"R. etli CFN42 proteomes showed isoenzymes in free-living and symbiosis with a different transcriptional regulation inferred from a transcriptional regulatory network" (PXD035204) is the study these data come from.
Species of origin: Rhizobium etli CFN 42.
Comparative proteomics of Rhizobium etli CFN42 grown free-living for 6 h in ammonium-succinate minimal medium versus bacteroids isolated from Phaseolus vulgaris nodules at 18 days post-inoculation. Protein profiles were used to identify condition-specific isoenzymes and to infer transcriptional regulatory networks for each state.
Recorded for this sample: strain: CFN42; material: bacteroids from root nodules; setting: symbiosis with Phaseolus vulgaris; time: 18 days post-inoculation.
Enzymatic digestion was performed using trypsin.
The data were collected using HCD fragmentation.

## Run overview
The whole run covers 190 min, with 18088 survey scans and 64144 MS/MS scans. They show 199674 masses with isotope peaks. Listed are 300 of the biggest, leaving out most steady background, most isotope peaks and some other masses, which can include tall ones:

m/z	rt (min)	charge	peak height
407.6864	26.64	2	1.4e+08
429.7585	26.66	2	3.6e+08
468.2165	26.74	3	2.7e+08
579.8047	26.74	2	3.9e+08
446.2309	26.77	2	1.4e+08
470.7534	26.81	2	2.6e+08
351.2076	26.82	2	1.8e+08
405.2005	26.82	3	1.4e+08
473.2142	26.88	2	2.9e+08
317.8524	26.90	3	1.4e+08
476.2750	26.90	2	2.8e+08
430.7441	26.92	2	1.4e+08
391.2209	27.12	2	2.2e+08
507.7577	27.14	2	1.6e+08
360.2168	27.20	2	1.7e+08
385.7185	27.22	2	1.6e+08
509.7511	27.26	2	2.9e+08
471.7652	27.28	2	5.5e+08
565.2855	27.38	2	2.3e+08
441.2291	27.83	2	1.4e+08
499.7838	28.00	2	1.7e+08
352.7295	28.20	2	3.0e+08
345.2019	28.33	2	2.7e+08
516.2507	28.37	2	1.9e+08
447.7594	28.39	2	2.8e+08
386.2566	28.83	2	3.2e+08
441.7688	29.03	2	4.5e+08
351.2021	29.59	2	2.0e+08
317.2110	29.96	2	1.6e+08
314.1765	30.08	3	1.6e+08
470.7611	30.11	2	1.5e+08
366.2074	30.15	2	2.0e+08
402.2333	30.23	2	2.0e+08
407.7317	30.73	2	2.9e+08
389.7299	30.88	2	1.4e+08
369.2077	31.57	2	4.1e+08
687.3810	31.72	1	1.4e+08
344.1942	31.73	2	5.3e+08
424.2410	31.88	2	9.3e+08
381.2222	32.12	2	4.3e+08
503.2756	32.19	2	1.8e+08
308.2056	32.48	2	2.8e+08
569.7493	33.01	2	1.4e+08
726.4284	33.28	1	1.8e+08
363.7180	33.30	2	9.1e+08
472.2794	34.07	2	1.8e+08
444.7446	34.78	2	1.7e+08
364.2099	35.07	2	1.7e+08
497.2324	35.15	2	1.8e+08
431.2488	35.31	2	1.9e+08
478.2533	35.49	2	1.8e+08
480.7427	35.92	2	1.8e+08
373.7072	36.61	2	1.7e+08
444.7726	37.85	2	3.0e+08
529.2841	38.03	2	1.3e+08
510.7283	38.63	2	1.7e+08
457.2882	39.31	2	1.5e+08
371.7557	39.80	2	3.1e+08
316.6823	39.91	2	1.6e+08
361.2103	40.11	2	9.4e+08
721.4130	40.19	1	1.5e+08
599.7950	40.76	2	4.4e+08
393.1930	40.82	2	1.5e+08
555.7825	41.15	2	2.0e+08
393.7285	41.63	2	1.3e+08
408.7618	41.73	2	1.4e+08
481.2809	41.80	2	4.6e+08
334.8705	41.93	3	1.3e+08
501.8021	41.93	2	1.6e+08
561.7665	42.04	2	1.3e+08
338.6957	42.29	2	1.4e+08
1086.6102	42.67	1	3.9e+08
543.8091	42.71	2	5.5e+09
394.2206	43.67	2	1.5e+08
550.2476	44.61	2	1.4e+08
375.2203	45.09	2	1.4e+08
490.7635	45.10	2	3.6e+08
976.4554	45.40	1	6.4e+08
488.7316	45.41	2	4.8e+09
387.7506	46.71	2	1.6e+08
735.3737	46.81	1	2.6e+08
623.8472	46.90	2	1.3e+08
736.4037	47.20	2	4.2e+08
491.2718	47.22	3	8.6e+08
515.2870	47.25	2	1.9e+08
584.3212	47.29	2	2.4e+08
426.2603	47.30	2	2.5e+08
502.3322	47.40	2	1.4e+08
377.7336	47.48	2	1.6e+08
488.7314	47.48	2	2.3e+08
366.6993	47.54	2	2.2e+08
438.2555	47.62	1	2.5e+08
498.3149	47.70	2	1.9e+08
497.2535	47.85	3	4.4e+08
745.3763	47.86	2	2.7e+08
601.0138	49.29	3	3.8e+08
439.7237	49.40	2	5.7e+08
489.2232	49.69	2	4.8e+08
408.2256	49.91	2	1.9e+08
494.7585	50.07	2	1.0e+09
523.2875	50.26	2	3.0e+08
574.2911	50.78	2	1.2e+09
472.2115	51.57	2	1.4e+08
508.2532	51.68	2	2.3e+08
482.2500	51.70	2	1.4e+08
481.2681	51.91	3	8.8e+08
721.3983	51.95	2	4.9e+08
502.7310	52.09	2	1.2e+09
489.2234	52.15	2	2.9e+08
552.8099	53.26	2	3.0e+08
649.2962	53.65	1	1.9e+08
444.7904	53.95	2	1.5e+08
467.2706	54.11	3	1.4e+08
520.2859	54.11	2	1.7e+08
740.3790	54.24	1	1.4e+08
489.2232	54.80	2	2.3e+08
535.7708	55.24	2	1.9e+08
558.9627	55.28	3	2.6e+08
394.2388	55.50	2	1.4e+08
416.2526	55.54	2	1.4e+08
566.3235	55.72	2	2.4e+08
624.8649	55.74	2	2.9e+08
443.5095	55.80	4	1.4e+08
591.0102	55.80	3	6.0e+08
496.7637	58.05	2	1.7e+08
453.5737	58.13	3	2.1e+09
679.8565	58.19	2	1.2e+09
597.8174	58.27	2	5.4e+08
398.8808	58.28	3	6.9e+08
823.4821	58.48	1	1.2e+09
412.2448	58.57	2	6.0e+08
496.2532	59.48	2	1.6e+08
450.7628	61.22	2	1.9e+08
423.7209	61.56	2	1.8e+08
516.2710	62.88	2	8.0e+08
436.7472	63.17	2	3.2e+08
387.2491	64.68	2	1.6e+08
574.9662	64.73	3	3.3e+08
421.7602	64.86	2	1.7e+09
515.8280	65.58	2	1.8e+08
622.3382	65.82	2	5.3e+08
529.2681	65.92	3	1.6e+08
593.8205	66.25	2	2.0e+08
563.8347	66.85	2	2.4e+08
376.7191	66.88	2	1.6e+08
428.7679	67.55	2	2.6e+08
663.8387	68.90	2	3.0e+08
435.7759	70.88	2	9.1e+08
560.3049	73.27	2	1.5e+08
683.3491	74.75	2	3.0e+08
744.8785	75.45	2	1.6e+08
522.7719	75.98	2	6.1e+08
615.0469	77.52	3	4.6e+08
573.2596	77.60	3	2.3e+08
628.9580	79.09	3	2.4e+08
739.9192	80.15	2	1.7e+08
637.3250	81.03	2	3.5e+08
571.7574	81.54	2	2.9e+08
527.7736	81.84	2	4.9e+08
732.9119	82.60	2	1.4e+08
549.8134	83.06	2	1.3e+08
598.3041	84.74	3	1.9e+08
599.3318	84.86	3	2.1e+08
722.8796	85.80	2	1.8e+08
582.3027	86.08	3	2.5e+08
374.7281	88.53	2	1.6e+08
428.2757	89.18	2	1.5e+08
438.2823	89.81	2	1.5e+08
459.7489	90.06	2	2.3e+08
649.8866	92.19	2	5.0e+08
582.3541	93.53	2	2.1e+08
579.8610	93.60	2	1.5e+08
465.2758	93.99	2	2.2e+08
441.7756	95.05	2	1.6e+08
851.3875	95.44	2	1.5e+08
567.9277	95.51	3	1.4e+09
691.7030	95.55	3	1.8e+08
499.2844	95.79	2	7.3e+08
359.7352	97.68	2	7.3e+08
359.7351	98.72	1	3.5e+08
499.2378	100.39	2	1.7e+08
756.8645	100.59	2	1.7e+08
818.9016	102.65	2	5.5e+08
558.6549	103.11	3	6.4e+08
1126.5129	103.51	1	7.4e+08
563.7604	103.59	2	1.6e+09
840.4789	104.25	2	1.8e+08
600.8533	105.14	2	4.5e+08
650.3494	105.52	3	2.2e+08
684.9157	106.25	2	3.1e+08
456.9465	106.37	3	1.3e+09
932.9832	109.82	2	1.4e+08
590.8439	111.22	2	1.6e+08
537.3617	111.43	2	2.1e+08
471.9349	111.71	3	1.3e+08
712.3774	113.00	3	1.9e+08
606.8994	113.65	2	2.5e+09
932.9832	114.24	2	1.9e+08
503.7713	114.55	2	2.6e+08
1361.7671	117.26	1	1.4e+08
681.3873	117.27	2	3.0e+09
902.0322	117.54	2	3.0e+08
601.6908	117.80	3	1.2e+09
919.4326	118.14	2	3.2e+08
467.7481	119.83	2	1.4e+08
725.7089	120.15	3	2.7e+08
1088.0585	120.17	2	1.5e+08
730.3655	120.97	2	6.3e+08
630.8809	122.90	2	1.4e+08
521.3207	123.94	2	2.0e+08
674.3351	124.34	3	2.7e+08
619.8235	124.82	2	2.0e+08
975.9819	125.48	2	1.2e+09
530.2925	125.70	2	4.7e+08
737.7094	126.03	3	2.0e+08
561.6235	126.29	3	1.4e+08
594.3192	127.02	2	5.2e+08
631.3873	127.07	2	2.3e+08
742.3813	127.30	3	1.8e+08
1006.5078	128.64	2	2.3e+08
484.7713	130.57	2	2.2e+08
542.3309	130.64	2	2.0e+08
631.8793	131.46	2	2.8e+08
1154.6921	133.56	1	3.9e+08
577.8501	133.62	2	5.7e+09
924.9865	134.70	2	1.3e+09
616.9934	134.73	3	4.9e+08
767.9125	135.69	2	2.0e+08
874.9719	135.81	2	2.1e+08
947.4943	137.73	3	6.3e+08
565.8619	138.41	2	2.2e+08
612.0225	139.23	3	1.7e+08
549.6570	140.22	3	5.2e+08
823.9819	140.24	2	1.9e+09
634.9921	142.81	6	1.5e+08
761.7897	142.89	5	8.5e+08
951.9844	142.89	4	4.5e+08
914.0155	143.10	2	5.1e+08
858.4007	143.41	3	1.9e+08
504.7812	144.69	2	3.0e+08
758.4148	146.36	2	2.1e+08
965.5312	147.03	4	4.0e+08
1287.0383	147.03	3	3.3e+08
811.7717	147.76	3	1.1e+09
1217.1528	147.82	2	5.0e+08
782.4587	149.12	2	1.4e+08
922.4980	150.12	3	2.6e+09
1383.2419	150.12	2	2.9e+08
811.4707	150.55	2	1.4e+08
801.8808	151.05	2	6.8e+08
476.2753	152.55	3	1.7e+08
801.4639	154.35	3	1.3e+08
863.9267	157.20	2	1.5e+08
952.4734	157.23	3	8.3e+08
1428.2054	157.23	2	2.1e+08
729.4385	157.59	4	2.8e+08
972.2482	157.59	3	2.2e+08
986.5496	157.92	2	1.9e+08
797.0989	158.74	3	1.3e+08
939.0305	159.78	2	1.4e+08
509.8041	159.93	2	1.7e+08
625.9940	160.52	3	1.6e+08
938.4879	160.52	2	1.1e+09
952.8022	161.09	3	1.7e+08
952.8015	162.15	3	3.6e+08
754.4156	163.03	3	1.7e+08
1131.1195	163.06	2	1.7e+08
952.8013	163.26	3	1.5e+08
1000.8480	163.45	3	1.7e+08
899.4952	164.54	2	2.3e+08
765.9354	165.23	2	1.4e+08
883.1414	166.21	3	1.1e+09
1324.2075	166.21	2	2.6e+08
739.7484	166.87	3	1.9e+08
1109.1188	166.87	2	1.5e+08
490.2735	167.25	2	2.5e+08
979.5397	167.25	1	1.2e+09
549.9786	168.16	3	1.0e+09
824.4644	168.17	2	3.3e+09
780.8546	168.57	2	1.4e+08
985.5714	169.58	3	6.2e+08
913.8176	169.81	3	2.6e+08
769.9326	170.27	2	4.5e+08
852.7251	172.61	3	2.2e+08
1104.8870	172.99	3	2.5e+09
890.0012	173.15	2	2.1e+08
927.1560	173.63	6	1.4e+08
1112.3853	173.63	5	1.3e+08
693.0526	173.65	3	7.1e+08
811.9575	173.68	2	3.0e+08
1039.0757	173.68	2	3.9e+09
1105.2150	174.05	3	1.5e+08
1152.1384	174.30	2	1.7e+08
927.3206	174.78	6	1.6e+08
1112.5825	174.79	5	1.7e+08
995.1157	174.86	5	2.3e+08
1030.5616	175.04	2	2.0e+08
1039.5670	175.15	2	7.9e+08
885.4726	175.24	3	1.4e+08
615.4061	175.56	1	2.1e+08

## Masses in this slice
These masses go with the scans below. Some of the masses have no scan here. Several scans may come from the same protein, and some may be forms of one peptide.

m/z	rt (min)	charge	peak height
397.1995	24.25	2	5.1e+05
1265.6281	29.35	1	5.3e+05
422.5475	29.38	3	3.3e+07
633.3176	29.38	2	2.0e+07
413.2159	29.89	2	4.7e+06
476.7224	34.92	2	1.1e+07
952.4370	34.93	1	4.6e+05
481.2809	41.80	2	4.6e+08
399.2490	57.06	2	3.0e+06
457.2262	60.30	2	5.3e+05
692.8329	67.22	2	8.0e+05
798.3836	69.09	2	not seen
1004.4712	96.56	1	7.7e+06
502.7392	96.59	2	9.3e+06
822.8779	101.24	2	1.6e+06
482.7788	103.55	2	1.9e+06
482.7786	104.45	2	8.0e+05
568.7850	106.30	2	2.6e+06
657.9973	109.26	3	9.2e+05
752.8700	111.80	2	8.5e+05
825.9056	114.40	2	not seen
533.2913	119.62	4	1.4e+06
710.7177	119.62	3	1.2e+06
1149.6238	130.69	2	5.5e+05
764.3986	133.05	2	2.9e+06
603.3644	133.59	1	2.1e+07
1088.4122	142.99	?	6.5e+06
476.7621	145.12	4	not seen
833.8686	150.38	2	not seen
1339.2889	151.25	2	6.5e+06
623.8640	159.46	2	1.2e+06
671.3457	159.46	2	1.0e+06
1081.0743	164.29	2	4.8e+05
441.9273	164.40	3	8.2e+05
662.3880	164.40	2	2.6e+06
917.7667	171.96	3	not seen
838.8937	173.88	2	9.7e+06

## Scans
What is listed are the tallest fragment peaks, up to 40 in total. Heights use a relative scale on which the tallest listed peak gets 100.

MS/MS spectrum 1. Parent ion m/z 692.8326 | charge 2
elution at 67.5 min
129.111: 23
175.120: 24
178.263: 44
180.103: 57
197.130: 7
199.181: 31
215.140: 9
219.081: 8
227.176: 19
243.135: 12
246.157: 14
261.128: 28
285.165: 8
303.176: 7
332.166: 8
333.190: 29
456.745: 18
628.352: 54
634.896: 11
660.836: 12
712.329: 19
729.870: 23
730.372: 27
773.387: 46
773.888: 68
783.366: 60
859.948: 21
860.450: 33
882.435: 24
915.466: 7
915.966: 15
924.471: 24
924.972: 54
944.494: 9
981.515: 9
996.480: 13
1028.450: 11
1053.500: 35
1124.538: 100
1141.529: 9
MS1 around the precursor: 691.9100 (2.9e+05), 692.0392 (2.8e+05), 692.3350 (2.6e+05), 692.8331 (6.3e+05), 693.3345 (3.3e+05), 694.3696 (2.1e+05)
Peak annotations: y1 (175.120), b2-CH4SO (197.130), b2 (261.128), b3 (332.166), y3 (333.190), p-CH4SO^2 (660.836), y6 (712.329), y7 (783.366), y8 (882.435), y9 (996.480), y10 (1053.500), y11 (1124.538)
Call: IM(+15.99)AGNVATYDGTR
Confidence in the match: secure, 99%

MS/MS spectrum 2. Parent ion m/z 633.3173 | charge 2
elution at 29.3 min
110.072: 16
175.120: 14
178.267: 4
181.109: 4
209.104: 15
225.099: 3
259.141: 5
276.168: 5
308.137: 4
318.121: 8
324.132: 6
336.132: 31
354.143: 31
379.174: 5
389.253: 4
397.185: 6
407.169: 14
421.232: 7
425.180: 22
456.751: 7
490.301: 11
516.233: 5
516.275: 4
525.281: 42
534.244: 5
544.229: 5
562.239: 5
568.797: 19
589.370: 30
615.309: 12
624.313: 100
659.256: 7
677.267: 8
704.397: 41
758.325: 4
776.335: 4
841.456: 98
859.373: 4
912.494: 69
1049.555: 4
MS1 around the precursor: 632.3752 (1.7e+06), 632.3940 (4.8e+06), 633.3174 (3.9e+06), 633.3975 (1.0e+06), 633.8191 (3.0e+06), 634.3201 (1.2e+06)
Peak annotations: imm. H (110.072), y1 (175.120), HA-CO internal (181.109), HA internal (209.104), SH internal (225.099), y2-NH3 (259.141), y2 (276.168), AHD internal (324.132), b3-H2O (336.132), b3 (354.143), y3 (389.253), a4 (397.185), b4-H2O (407.169), y7^2 (421.232), b4 (425.180), y8^2 (456.751), y4 (490.301), y9-H2O^2 (516.275), y9^2 (525.281), a5 (534.244), b5-H2O (544.229), b5 (562.239), y10^2 (568.797), y5 (589.370), p-H2O^2 (624.313), b6-H2O (659.256), b6 (677.267), y6 (704.397), b7-H2O (758.325), b7 (776.335), y7 (841.456), b8-H2O (859.373), y8 (912.494), y9 (1049.555)
Call: ESHAHDVTITR
Confidence in the match: secure, 99%

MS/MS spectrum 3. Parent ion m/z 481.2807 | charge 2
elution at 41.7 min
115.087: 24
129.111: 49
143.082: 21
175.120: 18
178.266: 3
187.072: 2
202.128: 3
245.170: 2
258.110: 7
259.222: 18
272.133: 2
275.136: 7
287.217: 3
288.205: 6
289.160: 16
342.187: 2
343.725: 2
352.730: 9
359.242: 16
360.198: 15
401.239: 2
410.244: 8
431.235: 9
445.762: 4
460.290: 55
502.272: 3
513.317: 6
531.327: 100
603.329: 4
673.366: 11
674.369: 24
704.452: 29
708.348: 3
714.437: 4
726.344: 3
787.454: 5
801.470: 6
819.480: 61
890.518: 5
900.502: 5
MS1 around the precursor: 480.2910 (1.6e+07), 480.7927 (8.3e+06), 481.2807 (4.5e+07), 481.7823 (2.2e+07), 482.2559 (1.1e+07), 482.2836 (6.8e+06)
Peak annotations: y1 (175.120), b3-H2O (342.187), b3 (360.198), b4 (431.235), y4 (460.290), b5 (502.272), y5-H2O (513.317), y5 (531.327)
Call: IVM(+15.99)AASVVR
Confidence in the match: uncertain, 45%
Runners-up: something else [uncertain, 55%]

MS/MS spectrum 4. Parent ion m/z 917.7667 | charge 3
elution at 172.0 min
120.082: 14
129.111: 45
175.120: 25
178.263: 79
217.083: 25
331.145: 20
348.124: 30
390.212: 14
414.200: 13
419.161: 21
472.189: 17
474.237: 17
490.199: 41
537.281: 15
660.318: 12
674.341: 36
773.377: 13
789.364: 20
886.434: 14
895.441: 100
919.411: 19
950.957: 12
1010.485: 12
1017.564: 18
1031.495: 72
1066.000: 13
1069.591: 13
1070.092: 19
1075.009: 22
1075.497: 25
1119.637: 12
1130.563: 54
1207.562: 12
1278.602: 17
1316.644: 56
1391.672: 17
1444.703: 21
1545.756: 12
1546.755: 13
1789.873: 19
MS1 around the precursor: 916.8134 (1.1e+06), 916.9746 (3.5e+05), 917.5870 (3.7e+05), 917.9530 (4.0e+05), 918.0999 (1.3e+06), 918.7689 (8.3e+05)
Peak annotations: imm. F (120.082), y1 (175.120), b2 (217.083), b3 (348.124), y4 (390.212), b4 (419.161), b5-H2O (472.189), PFTQ internal (474.237), b5 (490.199), y5 (537.281), PFTQW internal (660.318), y6 (674.341), y13^2 (773.377), y7 (789.364), y15-H2O^2 (886.434), y15^2 (895.441), y16-H2O^2 (950.957), y17^2 (1010.485), y9 (1031.495), y18-H2O^2 (1066.000), y18^2 (1075.009), y10 (1130.563), y11 (1316.644), y12 (1444.703), y13 (1545.756), y13 M+1 (1546.755), y15 (1789.873)
Call: TDMAAIETEPFTQWVIEDHFASGR
Confidence in the match: secure, 99%

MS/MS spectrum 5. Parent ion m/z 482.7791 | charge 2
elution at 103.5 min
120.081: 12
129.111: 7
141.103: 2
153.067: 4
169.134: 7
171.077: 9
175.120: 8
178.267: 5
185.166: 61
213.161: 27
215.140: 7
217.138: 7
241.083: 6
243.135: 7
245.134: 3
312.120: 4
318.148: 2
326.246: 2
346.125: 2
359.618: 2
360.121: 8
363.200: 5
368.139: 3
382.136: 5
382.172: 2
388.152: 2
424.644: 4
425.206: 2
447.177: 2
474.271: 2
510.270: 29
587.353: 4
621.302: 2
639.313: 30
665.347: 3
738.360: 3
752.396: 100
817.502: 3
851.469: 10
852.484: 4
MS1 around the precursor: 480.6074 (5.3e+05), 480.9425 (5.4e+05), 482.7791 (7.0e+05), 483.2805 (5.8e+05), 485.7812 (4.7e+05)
Peak annotations: imm. F (120.081), y1 (175.120), a2 (185.166), b2 (213.161), LE-CO internal (215.140), LE internal (243.135), b3 (326.246), y3 (363.200), y4 (510.270), y5-H2O (621.302), y5 (639.313), y6 (752.396), y7 (851.469)
Call: LVLEFTSR
Confidence in the match: secure, 99%

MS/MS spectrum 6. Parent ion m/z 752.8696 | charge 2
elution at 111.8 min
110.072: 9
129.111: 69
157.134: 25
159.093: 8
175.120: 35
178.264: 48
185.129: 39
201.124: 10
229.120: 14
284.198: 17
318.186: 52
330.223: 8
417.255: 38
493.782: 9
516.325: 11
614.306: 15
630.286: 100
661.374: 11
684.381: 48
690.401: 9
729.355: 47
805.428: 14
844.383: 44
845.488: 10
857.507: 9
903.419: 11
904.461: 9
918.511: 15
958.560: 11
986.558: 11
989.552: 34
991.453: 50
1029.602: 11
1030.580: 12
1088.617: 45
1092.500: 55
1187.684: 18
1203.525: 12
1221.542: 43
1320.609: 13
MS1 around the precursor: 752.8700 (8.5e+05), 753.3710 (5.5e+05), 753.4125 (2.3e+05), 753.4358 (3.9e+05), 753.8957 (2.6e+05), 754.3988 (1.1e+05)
Peak annotations: a2 (157.134), y1 (175.120), b2 (185.129), VE-CO internal (201.124), VE internal (229.120), b3 (284.198), y5 (630.286), y6 (729.355), y7 (844.383), y8 (991.453), y9 (1092.500), y10-H2O (1203.525), y10 (1221.542), y11 (1320.609)
Call: ALVETFDVPENDR
Confidence in the match: secure, 99%

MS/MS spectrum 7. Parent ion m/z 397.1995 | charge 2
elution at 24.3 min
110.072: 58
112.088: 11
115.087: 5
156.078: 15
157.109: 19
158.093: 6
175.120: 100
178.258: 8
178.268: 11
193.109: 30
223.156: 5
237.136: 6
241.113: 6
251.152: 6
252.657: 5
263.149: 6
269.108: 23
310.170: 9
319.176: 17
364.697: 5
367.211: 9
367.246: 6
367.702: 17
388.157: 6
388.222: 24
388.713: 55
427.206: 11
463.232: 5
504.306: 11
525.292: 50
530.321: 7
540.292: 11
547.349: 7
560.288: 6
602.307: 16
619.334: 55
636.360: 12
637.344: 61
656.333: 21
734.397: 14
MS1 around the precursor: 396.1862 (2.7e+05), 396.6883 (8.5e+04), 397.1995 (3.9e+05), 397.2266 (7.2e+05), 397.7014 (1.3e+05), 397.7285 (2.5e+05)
Peak annotations: imm. H (110.072), imm. R-NH3 (112.088), y1-H2O (157.109), y1-NH3 (158.093), y1 (175.120), a2 (241.113), y5^2 (263.149), b2 (269.108), b3-H2O (388.157), y5 (525.292), y6 (656.333)
Call: HMHAAAR
Confidence in the match: favoured, 75%
Runners-up: something else [outside chance, 25%]

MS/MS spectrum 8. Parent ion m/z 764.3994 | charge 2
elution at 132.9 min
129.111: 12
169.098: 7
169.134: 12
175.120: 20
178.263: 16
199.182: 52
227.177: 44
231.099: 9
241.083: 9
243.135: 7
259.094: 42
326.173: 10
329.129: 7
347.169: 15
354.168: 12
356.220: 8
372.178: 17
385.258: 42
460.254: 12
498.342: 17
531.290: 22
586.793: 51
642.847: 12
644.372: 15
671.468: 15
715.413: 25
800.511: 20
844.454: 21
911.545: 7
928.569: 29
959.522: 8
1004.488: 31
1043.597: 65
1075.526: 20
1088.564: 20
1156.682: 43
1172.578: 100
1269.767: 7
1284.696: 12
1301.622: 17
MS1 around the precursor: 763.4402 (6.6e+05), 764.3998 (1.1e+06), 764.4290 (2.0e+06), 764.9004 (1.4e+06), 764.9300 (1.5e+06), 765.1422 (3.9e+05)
Peak annotations: PA internal (169.098), y1 (175.120), a2 (199.182), b2 (227.177), LE internal (243.135), PAC(+57.02) internal (329.129), y3 (347.169), b3 (356.220), y4 (460.254), y5 (531.290), y11^2 (586.793), y6 (644.372), y7 (715.413), y8 (844.454), y9 (1004.488), y10 (1075.526), y11 (1172.578), y12 (1301.622)
Call: LLEPAC(+57.02)EALALGDR
Confidence in the match: secure, 99%

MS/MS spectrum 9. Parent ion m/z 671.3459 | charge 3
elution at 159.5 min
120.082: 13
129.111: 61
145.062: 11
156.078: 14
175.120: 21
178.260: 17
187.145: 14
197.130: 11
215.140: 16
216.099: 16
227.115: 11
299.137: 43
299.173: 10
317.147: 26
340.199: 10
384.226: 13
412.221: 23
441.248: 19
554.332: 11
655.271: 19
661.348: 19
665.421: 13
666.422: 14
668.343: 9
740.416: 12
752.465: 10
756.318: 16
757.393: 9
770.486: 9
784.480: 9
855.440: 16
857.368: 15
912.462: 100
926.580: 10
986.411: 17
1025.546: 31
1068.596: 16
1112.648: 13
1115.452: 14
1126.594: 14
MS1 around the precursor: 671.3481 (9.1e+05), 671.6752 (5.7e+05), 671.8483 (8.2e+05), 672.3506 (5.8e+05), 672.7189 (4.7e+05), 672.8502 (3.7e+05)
Peak annotations: none
Call: not identified

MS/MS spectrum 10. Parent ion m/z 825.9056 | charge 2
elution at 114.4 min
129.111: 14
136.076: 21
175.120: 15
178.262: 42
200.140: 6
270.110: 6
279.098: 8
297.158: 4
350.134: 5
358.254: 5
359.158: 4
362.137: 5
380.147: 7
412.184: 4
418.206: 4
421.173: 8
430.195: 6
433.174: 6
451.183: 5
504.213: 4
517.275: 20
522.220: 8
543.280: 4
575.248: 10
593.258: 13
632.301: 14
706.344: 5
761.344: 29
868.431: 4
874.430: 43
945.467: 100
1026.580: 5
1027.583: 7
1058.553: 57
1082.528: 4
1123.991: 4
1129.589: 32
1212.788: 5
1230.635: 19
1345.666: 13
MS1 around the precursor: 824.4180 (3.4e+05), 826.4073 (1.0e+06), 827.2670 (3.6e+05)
Peak annotations: imm. Y (136.076), y1 (175.120), YD internal (279.098), AYD internal (350.134), YDT-H2O internal (362.137), YDT internal (380.147), y3 (418.206), b4 (421.173), AYDT internal (451.183), b5-H2O (504.213), y4 (517.275), b5 (522.220), b6-H2O (575.248), b6 (593.258), y5 (632.301), b7 (706.344), y6 (761.344), y7 (874.430), y8 (945.467), y9 (1058.553), y10 (1129.589), y11 (1230.635), y12 (1345.666)
Call: AAYDTAIAIEDVNER
Confidence in the match: secure, 99%

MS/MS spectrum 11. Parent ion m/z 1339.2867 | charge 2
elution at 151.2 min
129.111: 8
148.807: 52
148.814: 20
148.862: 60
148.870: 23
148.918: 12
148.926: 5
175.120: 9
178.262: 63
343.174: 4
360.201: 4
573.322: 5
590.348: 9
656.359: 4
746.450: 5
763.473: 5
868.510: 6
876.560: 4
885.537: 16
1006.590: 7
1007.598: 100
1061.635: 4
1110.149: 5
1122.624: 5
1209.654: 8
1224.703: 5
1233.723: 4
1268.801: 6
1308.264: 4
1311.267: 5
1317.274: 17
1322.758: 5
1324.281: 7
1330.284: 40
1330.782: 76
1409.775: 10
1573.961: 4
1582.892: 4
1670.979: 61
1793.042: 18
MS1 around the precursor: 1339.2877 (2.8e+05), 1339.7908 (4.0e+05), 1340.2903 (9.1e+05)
Peak annotations: none
Call: none found

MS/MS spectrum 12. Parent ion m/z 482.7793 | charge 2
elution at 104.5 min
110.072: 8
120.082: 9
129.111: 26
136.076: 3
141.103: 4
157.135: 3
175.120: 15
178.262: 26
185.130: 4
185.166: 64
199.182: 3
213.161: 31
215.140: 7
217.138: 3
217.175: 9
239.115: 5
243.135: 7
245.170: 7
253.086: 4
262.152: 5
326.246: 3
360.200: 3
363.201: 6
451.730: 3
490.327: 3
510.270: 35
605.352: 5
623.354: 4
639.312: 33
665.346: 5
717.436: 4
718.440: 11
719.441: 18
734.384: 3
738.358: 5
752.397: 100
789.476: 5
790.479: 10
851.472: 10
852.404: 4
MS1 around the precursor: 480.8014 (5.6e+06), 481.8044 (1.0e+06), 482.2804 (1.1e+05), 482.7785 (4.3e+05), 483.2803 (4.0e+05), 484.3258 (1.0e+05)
Same precursor as scan 5. Recurring here: scan 5's b2, b3, y1, y3, y4, y5, y6 and y7.
Peak annotations: imm. F (120.082), y1 (175.120), a2 (185.166), b2 (213.161), LE-CO internal (215.140), LE internal (243.135), y2 (262.152), b3 (326.246), y3 (363.201), y4 (510.270), y5 (639.312), y6-H2O (734.384), y6 (752.397), y7 (851.472)
Call: LVLEFTSR
Confidence in the match: secure, 99%

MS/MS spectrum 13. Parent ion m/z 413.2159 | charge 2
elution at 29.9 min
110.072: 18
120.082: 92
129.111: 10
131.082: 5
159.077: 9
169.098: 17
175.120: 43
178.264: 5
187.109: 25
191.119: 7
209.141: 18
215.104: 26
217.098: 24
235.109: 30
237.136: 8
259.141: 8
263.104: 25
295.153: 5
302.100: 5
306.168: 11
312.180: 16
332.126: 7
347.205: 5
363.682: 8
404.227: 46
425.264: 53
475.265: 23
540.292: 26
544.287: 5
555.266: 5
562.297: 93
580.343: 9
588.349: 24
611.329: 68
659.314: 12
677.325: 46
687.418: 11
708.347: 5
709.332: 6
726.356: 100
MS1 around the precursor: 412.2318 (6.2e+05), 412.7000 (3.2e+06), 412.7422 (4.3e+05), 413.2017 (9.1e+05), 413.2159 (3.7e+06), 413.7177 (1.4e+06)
Peak annotations: imm. H (110.072), y1 (175.120), a2 (187.109), b2 (215.104), y2-NH3 (295.153), DAD internal (302.100), y5^2 (306.168), y2 (312.180), y6^2 (363.682), y3 (425.264), y4 (540.292), y5 (611.329), y6-H2O (708.347), y6-NH3 (709.332), y6 (726.356)
Call: VDADLHR
Confidence in the match: secure, 99%
Looks chimeric with: FDSAGATR [z=2] - b2 (263.104), y3 (347.205), y4 (404.227), y5 (475.265), y6 (562.297), y7 (677.325)

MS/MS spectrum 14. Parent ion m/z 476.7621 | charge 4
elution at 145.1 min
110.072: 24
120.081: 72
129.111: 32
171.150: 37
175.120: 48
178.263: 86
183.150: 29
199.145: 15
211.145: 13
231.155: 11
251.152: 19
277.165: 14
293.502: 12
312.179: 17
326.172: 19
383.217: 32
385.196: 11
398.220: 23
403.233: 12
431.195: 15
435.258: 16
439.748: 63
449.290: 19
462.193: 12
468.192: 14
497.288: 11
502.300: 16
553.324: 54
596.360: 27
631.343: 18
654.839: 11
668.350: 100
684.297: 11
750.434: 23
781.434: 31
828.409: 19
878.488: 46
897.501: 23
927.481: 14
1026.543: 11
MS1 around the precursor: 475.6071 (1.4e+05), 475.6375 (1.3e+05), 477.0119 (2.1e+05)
Peak annotations: imm. H (110.072), imm. F (120.081), a2 (171.150), y1 (175.120), PL-CO internal (183.150), b2 (199.145), PL internal (211.145), LH internal (251.152), y5^2 (277.165), y8^3 (293.502), y2 (312.179), PLD internal (326.172), y3 (383.217), LHF internal (398.220), PGFE internal (431.195), y8^2 (439.748), b4 (449.290), VLHF internal (497.288), y5 (553.324), b5 (596.360), y12^2 (654.839), y6 (668.350), b7 (750.434), y7 (781.434), y8 (878.488), b8 (897.501), b9 (1026.543)
Call: VVLHFPGFEPLDGLAHR
Confidence in the match: secure, 99%

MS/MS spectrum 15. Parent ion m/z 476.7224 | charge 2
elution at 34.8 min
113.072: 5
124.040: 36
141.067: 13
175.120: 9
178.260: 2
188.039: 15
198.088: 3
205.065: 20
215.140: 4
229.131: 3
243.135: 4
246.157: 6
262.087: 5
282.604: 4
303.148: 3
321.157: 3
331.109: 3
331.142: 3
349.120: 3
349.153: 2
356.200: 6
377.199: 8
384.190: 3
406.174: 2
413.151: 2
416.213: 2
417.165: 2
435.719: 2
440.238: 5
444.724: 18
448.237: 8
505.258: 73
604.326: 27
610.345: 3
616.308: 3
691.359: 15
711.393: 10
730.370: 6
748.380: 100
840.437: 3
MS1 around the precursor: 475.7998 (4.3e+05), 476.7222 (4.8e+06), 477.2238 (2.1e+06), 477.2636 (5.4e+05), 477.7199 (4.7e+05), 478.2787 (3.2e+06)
Peak annotations: b2-CH4SO (141.067), y1 (175.120), b3-CH4SO (198.088), b2 (205.065), y2-NH3 (229.131), y2 (246.157), b3 (262.087), b4-H2O (331.109), GAMA internal (331.142), b4 (349.120), y3 (377.199), b5-CH4SO (384.190), p-CH4SO^2 (444.724), y4 (448.237), y5 (505.258), y6 (604.326), y7 (691.359), y8-H2O (730.370), y8 (748.380)
Call: GM(+15.99)GSVGAMAR
Confidence in the match: secure, 99%

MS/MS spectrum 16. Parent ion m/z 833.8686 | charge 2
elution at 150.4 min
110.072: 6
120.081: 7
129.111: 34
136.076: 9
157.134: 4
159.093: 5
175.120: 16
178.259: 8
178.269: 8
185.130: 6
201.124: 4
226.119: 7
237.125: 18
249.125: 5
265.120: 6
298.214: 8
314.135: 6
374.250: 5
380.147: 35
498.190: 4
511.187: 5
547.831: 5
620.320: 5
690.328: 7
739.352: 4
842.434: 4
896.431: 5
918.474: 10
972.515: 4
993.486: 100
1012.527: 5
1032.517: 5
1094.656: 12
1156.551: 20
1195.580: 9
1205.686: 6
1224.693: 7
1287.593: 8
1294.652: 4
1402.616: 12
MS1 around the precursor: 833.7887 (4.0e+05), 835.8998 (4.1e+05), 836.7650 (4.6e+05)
Peak annotations: imm. F (120.081), imm. Y (136.076), y1 (175.120), LS internal (201.124), a2 (237.125), b2 (265.120), b3 (380.147), b4 (511.187), y6 (620.320), y8 (896.431), y9 (993.486), y10 (1156.551), y11 (1287.593), y12 (1402.616)
Call: TYDMYPFELSGGMR
Confidence in the match: secure, 99%

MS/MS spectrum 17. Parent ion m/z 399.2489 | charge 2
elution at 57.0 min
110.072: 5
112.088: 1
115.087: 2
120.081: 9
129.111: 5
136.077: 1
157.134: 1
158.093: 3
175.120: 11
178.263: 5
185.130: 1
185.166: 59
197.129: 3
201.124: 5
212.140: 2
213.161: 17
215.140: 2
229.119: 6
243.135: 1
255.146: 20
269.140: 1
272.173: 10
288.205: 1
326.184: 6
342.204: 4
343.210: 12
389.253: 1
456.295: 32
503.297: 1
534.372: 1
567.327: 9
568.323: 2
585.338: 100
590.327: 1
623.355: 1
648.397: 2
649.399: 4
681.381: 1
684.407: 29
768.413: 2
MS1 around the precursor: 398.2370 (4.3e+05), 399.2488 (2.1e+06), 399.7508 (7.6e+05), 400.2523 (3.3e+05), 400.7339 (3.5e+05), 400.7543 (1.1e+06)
Peak annotations: imm. R-NH3 (112.088), IA-CO internal (157.134), y1-NH3 (158.093), y1 (175.120), IA internal (185.130), a2 (185.166), VE-CO internal (201.124), b2 (213.161), EI-CO internal (215.140), VE internal (229.119), EI internal (243.135), y2-NH3 (255.146), y2 (272.173), y3-NH3 (326.184), b3 (342.204), y3 (343.210), y4 (456.295), y5-H2O (567.327), y5 (585.338), y6 (684.407)
Call: IVEIAPR
Confidence in the match: secure, 99%

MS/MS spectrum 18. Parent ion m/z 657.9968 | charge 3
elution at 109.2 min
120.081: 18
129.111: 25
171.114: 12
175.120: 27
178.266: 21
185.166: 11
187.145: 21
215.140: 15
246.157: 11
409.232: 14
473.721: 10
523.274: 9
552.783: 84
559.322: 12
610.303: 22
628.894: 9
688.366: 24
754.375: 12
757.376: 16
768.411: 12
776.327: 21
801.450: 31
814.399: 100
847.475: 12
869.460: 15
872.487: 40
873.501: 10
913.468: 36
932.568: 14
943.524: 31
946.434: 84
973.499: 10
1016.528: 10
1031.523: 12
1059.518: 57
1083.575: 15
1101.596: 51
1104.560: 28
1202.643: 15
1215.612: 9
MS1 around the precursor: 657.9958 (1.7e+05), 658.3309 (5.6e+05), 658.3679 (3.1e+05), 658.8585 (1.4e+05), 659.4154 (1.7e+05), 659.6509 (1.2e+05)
Peak annotations: imm. F (120.081), LG internal (171.114), y1 (175.120), y3 (409.232), b8^2 (473.721), y4 (523.274), y5 (610.303), y6 (757.376), b6 (776.327), y7 (814.399), y8 (913.468), b8 (946.434), a9 (1031.523), b9 (1059.518), y10 (1083.575), b11 (1215.612)
Call: ERTEEMLGLVGFSNPHR
Confidence in the match: secure, 99%
Looks chimeric with: ITGTAALELAEAR [z=2] - b2 (215.140), y2 (246.157), y5 (559.322), y6 (688.366), y7 (801.450), y8 (872.487), y9 (943.524), y11 (1101.596), y12 (1202.643)

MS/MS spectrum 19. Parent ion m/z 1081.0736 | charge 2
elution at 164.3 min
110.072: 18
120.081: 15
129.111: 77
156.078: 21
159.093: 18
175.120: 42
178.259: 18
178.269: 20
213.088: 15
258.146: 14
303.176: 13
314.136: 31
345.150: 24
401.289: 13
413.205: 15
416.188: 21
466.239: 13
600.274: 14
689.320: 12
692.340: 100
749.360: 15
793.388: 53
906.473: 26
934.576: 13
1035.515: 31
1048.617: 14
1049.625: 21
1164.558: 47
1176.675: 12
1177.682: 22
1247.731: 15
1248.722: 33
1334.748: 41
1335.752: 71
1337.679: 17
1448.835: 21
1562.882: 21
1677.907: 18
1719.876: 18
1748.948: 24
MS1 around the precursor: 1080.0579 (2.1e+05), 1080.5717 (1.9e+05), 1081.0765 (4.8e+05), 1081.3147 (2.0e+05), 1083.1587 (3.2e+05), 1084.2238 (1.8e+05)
Peak annotations: y1 (175.120), b3 (314.136), y3 (401.289), b4 (413.205), y8 (934.576), y9 (1048.617), y9 M+1 (1049.625), y10 (1176.675), y10 M+1 (1177.682), y12 (1334.748), y12 M+1 (1335.752)
Call: TPDVADNLSAQNGLYTVLIR via the M+1 peak
Confidence in the match: favoured, 80%
Runners-up: TPDVADN(+0.98)LSAQNGLYTVLIR [outside chance, 10%]
Either deamidation, or the instrument picked a heavier isotope.

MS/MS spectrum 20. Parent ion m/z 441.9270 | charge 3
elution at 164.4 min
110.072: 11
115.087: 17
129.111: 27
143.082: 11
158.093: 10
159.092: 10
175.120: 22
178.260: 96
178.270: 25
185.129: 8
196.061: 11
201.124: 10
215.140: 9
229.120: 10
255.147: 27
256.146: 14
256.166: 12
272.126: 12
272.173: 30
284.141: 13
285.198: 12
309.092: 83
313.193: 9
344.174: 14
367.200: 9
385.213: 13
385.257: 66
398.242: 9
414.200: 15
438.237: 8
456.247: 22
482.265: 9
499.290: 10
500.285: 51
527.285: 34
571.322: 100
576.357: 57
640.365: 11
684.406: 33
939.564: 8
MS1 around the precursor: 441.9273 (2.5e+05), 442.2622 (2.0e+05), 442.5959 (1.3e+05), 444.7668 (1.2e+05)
Peak annotations: a2 (115.087), b2 (143.082), y1-NH3 (158.093), y1 (175.120), IA internal (185.129), DI-CO internal (201.124), DI internal (229.120), y2-NH3 (255.147), IAA internal (256.166), b3 (272.126), y2 (272.173), b4-H2O (367.200), b4 (385.213), y3 (385.257), b5-H2O (438.237), b5 (456.247), a6 (499.290), y4 (500.285), b6 (527.285), y5 (571.322), b7 (640.365), y6 (684.406), y9 (939.564)
Call: AAEIAALIADIPR
Confidence in the match: secure, 99%

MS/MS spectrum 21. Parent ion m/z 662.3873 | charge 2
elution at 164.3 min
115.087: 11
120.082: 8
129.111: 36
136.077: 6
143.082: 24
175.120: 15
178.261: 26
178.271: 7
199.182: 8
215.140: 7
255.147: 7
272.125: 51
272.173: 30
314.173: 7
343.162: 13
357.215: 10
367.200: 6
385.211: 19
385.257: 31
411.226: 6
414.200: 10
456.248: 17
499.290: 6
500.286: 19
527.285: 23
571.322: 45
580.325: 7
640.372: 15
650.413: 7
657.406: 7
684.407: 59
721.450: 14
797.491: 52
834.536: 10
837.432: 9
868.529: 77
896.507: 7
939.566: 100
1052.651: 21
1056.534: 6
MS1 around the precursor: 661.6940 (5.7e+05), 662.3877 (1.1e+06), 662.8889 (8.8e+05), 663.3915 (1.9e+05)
Same neutral mass as scan 20, in a different charge state and at about the same time. Recurring here: that scan's b7, y1, y2, y3, y4, y5, y6 and y9.
Peak annotations: a2 (115.087), b2 (143.082), y1 (175.120), y2-NH3 (255.147), b3 (272.125), y2 (272.173), AEI internal (314.173), a4 (357.215), b4-H2O (367.200), b4 (385.211), y3 (385.257), b5 (456.248), a6 (499.290), y4 (500.286), b6 (527.285), y5 (571.322), b7 (640.372), y6 (684.407), y7 (797.491), y8 (868.529), y9 (939.566), y10 (1052.651)
Call: AAEIAALIADIPR
Confidence in the match: secure, 99%

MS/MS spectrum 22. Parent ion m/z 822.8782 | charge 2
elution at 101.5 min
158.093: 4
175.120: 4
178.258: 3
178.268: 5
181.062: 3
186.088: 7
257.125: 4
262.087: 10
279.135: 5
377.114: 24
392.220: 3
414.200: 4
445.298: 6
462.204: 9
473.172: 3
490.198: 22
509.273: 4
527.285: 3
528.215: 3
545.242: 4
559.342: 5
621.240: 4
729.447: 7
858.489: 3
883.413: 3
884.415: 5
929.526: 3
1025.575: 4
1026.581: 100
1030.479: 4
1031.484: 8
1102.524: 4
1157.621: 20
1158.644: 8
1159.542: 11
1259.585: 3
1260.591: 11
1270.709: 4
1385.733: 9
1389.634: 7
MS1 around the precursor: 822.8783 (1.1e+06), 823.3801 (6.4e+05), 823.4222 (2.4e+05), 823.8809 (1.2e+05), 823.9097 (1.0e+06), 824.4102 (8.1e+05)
Peak annotations: a2 (158.093), y1 (175.120), b2 (186.088), b3 (257.125), y7 (883.413), y8 (1030.479), y11 (1259.585)
Call: NAAETGAFTC(+57.02)NFVSR
Confidence in the match: probable, 90%

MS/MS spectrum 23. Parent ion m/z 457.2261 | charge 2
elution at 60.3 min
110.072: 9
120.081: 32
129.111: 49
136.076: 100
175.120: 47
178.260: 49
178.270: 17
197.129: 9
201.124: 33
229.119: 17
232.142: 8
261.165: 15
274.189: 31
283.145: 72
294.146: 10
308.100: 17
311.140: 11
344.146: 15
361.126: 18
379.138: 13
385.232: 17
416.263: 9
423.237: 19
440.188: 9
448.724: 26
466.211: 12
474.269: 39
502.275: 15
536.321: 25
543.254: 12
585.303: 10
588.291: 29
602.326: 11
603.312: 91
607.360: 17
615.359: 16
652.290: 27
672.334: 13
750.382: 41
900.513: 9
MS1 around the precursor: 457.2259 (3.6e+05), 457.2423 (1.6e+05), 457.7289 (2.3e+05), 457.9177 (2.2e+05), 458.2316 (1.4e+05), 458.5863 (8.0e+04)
Peak annotations: imm. F (120.081), imm. Y (136.076), y1 (175.120), EV-CO internal (201.124), EV internal (229.119), y2 (274.189), a2 (283.145), b2 (311.140), b3 (440.188), y4 (474.269), y5-H2O (585.303), y5 (603.312), y6 (750.382)
Call: YFQ(+0.98)AEVR
Confidence in the match: secure, 99%

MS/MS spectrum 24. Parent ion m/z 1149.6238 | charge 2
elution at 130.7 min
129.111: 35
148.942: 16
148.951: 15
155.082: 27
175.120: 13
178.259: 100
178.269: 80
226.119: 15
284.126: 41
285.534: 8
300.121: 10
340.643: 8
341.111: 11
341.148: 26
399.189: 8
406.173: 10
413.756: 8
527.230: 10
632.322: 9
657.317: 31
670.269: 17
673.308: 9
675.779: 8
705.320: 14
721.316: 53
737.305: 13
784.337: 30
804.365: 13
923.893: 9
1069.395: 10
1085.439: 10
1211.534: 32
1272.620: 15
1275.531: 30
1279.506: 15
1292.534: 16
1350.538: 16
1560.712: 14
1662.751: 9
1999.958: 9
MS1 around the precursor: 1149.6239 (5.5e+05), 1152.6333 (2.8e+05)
Peak annotations: none
Call: unidentified

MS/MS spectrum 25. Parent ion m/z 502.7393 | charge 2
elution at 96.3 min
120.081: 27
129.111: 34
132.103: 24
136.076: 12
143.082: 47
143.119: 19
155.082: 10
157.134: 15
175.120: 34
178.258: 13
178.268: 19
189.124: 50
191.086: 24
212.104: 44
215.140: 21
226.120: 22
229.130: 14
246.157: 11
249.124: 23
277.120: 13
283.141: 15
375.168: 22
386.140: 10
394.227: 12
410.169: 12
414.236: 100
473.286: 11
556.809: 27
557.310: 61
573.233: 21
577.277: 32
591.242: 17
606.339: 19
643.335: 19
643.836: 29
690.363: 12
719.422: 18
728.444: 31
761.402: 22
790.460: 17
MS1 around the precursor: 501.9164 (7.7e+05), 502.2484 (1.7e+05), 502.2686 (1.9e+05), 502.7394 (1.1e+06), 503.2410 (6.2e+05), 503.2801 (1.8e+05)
Peak annotations: y1 (132.103), imm. Y (136.076), y2 (189.124), PGA internal (226.120), PGAG internal (283.141), PNY internal (375.168), b4-H2O (410.169), y5 (414.236), b5-H2O (573.233), b5 (591.242)
Call: ESPNYPGAGL
Confidence in the match: probable, 90%

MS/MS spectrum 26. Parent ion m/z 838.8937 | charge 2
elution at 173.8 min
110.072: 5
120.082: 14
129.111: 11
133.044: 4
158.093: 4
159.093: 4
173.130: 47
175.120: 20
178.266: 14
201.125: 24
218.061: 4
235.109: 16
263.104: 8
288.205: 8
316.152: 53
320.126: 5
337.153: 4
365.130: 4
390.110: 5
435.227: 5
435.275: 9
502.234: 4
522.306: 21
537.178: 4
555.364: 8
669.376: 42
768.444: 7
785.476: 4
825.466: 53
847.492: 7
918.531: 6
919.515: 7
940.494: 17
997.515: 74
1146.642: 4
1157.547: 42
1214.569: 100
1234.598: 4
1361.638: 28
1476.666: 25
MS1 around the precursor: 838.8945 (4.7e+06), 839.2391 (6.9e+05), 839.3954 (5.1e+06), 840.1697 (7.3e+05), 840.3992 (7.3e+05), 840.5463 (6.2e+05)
Peak annotations: imm. F (120.082), imm. C(cam) (133.044), y1-NH3 (158.093), a2 (173.130), y1 (175.120), b2 (201.125), GC(+57.02) internal (218.061), FS internal (235.109), DF internal (263.104), y2 (288.205), b3 (316.152), DFG internal (320.126), FGC(+57.02) internal (365.130), GC(+57.02)GD internal (390.110), y3 (435.275), b5-H2O (502.234), y4 (522.306), y5 (669.376), y6 (768.444), y7 (825.466), y8 (940.494), y9 (997.515), y10 (1157.547), y11 (1214.569), y12 (1361.638), y13 (1476.666)
Call: SLDFGC(+57.02)GDGVFSFIR
Confidence in the match: secure, 99%

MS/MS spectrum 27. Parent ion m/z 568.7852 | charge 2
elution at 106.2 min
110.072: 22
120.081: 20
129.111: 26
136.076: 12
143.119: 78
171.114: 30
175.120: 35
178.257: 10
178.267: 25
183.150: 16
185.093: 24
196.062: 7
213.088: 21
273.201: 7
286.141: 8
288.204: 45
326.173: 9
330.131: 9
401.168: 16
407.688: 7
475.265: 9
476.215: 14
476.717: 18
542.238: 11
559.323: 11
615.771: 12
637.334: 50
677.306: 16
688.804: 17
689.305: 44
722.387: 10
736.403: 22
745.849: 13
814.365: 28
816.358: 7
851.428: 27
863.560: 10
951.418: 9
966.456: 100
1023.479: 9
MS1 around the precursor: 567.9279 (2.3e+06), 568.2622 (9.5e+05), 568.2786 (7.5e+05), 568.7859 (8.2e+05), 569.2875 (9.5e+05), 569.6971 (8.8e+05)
Peak annotations: imm. F (120.081), a2 (143.119), b2 (171.114), y1 (175.120), b3 (286.141), y2 (288.204), VDD internal (330.131), b4 (401.168), y5 (637.334), y6 (736.403), y7 (851.428), y8 (966.456)
Call: AVDDVSFDIR
Confidence in the match: secure, 99%

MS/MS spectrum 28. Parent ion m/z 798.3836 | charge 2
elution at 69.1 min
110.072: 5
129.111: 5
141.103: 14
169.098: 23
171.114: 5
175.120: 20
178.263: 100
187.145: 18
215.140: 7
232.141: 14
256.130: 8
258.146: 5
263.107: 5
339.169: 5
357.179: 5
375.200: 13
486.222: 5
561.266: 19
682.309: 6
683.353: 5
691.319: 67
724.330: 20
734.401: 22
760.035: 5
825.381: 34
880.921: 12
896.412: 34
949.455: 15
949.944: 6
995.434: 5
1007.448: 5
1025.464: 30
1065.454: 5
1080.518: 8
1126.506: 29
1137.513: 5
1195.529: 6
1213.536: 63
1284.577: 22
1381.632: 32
Peak annotations: PA-CO internal (141.103), PA internal (169.098), y1 (175.120), a2 (187.145), b2 (215.140), PAS internal (256.130), TPAS internal (357.179), y3 (375.200), PASTE internal (486.222), y5 (561.266), y13-H2O^2 (682.309), y13^2 (691.319), y6 (724.330), y7 (825.381), y8 (896.412), y9-H2O (1007.448), y9 (1025.464), y10 (1126.506), y11-H2O (1195.529), y11 (1213.536), y12 (1284.577), y13 (1381.632)
Call: ITPASTEATYADAER
Confidence in the match: secure, 99%

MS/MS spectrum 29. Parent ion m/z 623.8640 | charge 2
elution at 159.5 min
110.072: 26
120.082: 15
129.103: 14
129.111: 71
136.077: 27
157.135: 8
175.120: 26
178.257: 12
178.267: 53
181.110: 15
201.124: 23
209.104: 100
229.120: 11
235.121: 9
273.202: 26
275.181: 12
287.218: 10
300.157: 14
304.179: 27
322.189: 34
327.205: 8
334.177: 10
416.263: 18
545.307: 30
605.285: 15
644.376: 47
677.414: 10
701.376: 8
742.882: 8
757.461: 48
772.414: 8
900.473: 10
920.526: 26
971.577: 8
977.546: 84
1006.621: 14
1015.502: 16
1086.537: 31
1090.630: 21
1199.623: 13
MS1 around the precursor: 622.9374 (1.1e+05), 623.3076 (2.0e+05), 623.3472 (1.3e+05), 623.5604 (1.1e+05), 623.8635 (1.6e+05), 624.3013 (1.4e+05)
Peak annotations: a2 (129.103), imm. Y (136.077), y1 (175.120), EGL internal (300.157), b4 (327.205), IGY internal (334.177), y4 (416.263), y5 (545.307), y6 (644.376), y7 (757.461), y8 (920.526), y9 (977.546), y10 (1090.630)
Call: GVIGYLVEGLAR
Confidence in the match: secure, 99%

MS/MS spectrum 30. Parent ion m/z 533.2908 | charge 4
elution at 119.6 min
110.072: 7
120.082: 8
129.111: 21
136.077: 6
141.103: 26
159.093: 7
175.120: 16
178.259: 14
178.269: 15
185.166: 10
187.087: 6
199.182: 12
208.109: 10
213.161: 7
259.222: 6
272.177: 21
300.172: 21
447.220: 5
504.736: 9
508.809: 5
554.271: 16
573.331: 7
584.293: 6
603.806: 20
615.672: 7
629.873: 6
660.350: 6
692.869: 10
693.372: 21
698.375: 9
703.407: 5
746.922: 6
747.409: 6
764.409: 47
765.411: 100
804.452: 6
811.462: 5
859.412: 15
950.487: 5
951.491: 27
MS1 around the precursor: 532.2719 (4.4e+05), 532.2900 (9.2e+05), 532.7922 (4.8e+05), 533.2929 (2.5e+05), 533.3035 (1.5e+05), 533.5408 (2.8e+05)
Peak annotations: imm. H (110.072), y1 (175.120), a2 (199.182), y8^2 (447.220), y9^2 (504.736), y10^2 (554.271), y5 (584.293), y11^2 (603.806), y12^2 (660.350), b7 (698.375), b8 (811.462)
Call: LIEAGVDLLVVDTAHGHSQR
Confidence in the match: probable, 90%

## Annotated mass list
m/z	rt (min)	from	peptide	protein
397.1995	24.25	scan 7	HMHAAAR (uncertain)	uxuB, if the peptide is right
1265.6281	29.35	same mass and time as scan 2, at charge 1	ESHAHDVTITR	guaB
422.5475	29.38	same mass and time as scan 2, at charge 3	ESHAHDVTITR	guaB
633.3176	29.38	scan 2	ESHAHDVTITR	guaB
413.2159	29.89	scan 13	VDADLHR	uxuB
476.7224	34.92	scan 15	GM(+15.99)GSVGAMAR	guaB
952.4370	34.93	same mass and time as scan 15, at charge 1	GM(+15.99)GSVGAMAR	guaB
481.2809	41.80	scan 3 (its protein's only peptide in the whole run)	IVM(+15.99)AASVVR (only a guess)	Conjugal transfer protein A (Q8KIN6), if the peptide is right (rests on one peptide)
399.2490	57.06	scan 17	IVEIAPR	Probable oligopeptide ABC transporter, ATP-binding protein (Q2K035)
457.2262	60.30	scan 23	YFQ(+0.98)AEVR	guaB
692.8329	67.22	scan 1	IM(+15.99)AGNVATYDGTR	guaB
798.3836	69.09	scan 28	ITPASTEATYADAER	uxuB
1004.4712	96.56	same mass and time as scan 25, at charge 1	ESPNYPGAGL	guaB
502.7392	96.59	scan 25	ESPNYPGAGL	guaB
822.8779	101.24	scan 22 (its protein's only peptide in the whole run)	NAAETGAFTC(+57.02)NFVSR	Hypothetical conserved protein (Q2K862) (rests on one peptide)
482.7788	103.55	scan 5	LVLEFTSR	uxuB
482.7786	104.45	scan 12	LVLEFTSR	uxuB
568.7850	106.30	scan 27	AVDDVSFDIR	Probable oligopeptide ABC transporter, ATP-binding protein (Q2K035)
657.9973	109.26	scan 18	ERTEEMLGLVGFSNPHR	Probable oligopeptide ABC transporter, ATP-binding protein (Q2K035)
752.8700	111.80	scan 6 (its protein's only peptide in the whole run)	ALVETFDVPENDR	Hypothetical conserved protein (Q2K4E1) (rests on one peptide)
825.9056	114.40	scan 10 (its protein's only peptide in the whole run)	AAYDTAIAIEDVNER	greB (rests on one peptide)
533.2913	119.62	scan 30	LIEAGVDLLVVDTAHGHSQR	guaB
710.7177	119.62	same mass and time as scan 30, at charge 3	LIEAGVDLLVVDTAHGHSQR	guaB
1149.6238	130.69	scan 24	unknown	-
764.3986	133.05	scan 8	LLEPAC(+57.02)EALALGDR	uxuB
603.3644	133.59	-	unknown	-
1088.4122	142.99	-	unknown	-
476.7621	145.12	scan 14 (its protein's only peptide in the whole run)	VVLHFPGFEPLDGLAHR	Hypothetical conserved protein (Q2K7V4) (rests on one peptide)
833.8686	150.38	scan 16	TYDMYPFELSGGMR	Probable oligopeptide ABC transporter, ATP-binding protein (Q2K035)
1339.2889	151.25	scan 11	unknown	-
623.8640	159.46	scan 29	GVIGYLVEGLAR	uxuB
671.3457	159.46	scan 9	unknown	-
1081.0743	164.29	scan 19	TPDVADNLSAQNGLYTVLIR via the M+1 peak (uncertain)	uxuB
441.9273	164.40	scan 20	AAEIAALIADIPR	uxuB
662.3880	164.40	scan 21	AAEIAALIADIPR	uxuB
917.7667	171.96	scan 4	TDMAAIETEPFTQWVIEDHFASGR	uxuB
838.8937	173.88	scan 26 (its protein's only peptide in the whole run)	SLDFGC(+57.02)GDGVFSFIR	Methyltransferase protein (Q2KB71) (rests on one peptide)

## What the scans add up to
- Scans 1, 2, 15, 23, 25 and 30: 6 peptides of Inosine-5'-monophosphate dehydrogenase (guaB, Q2KC31). These scans cover residues 241-260, 277-289, 391-400, 406-412 and 474-494 of its 494 residues.
- Scans 4, 5, 8, 12, 13, 19, 20, 21, 28 and 29: 8 peptides of D-mannonate oxidoreductase protein (uxuB, Q2KE21). These scans cover residues 66-85, 160-171, 198-212, 228-242, 247-270, 382-395 and 427-439 of its 485 residues. Scan 7 may belong here too.
- Scans 16, 17, 18 and 27: 4 peptides of Probable oligopeptide ABC transporter, ATP-binding protein (RHE_PE00042, Q2K035). These scans cover residues 140-170, 335-344 and 542-548 of its 629 residues.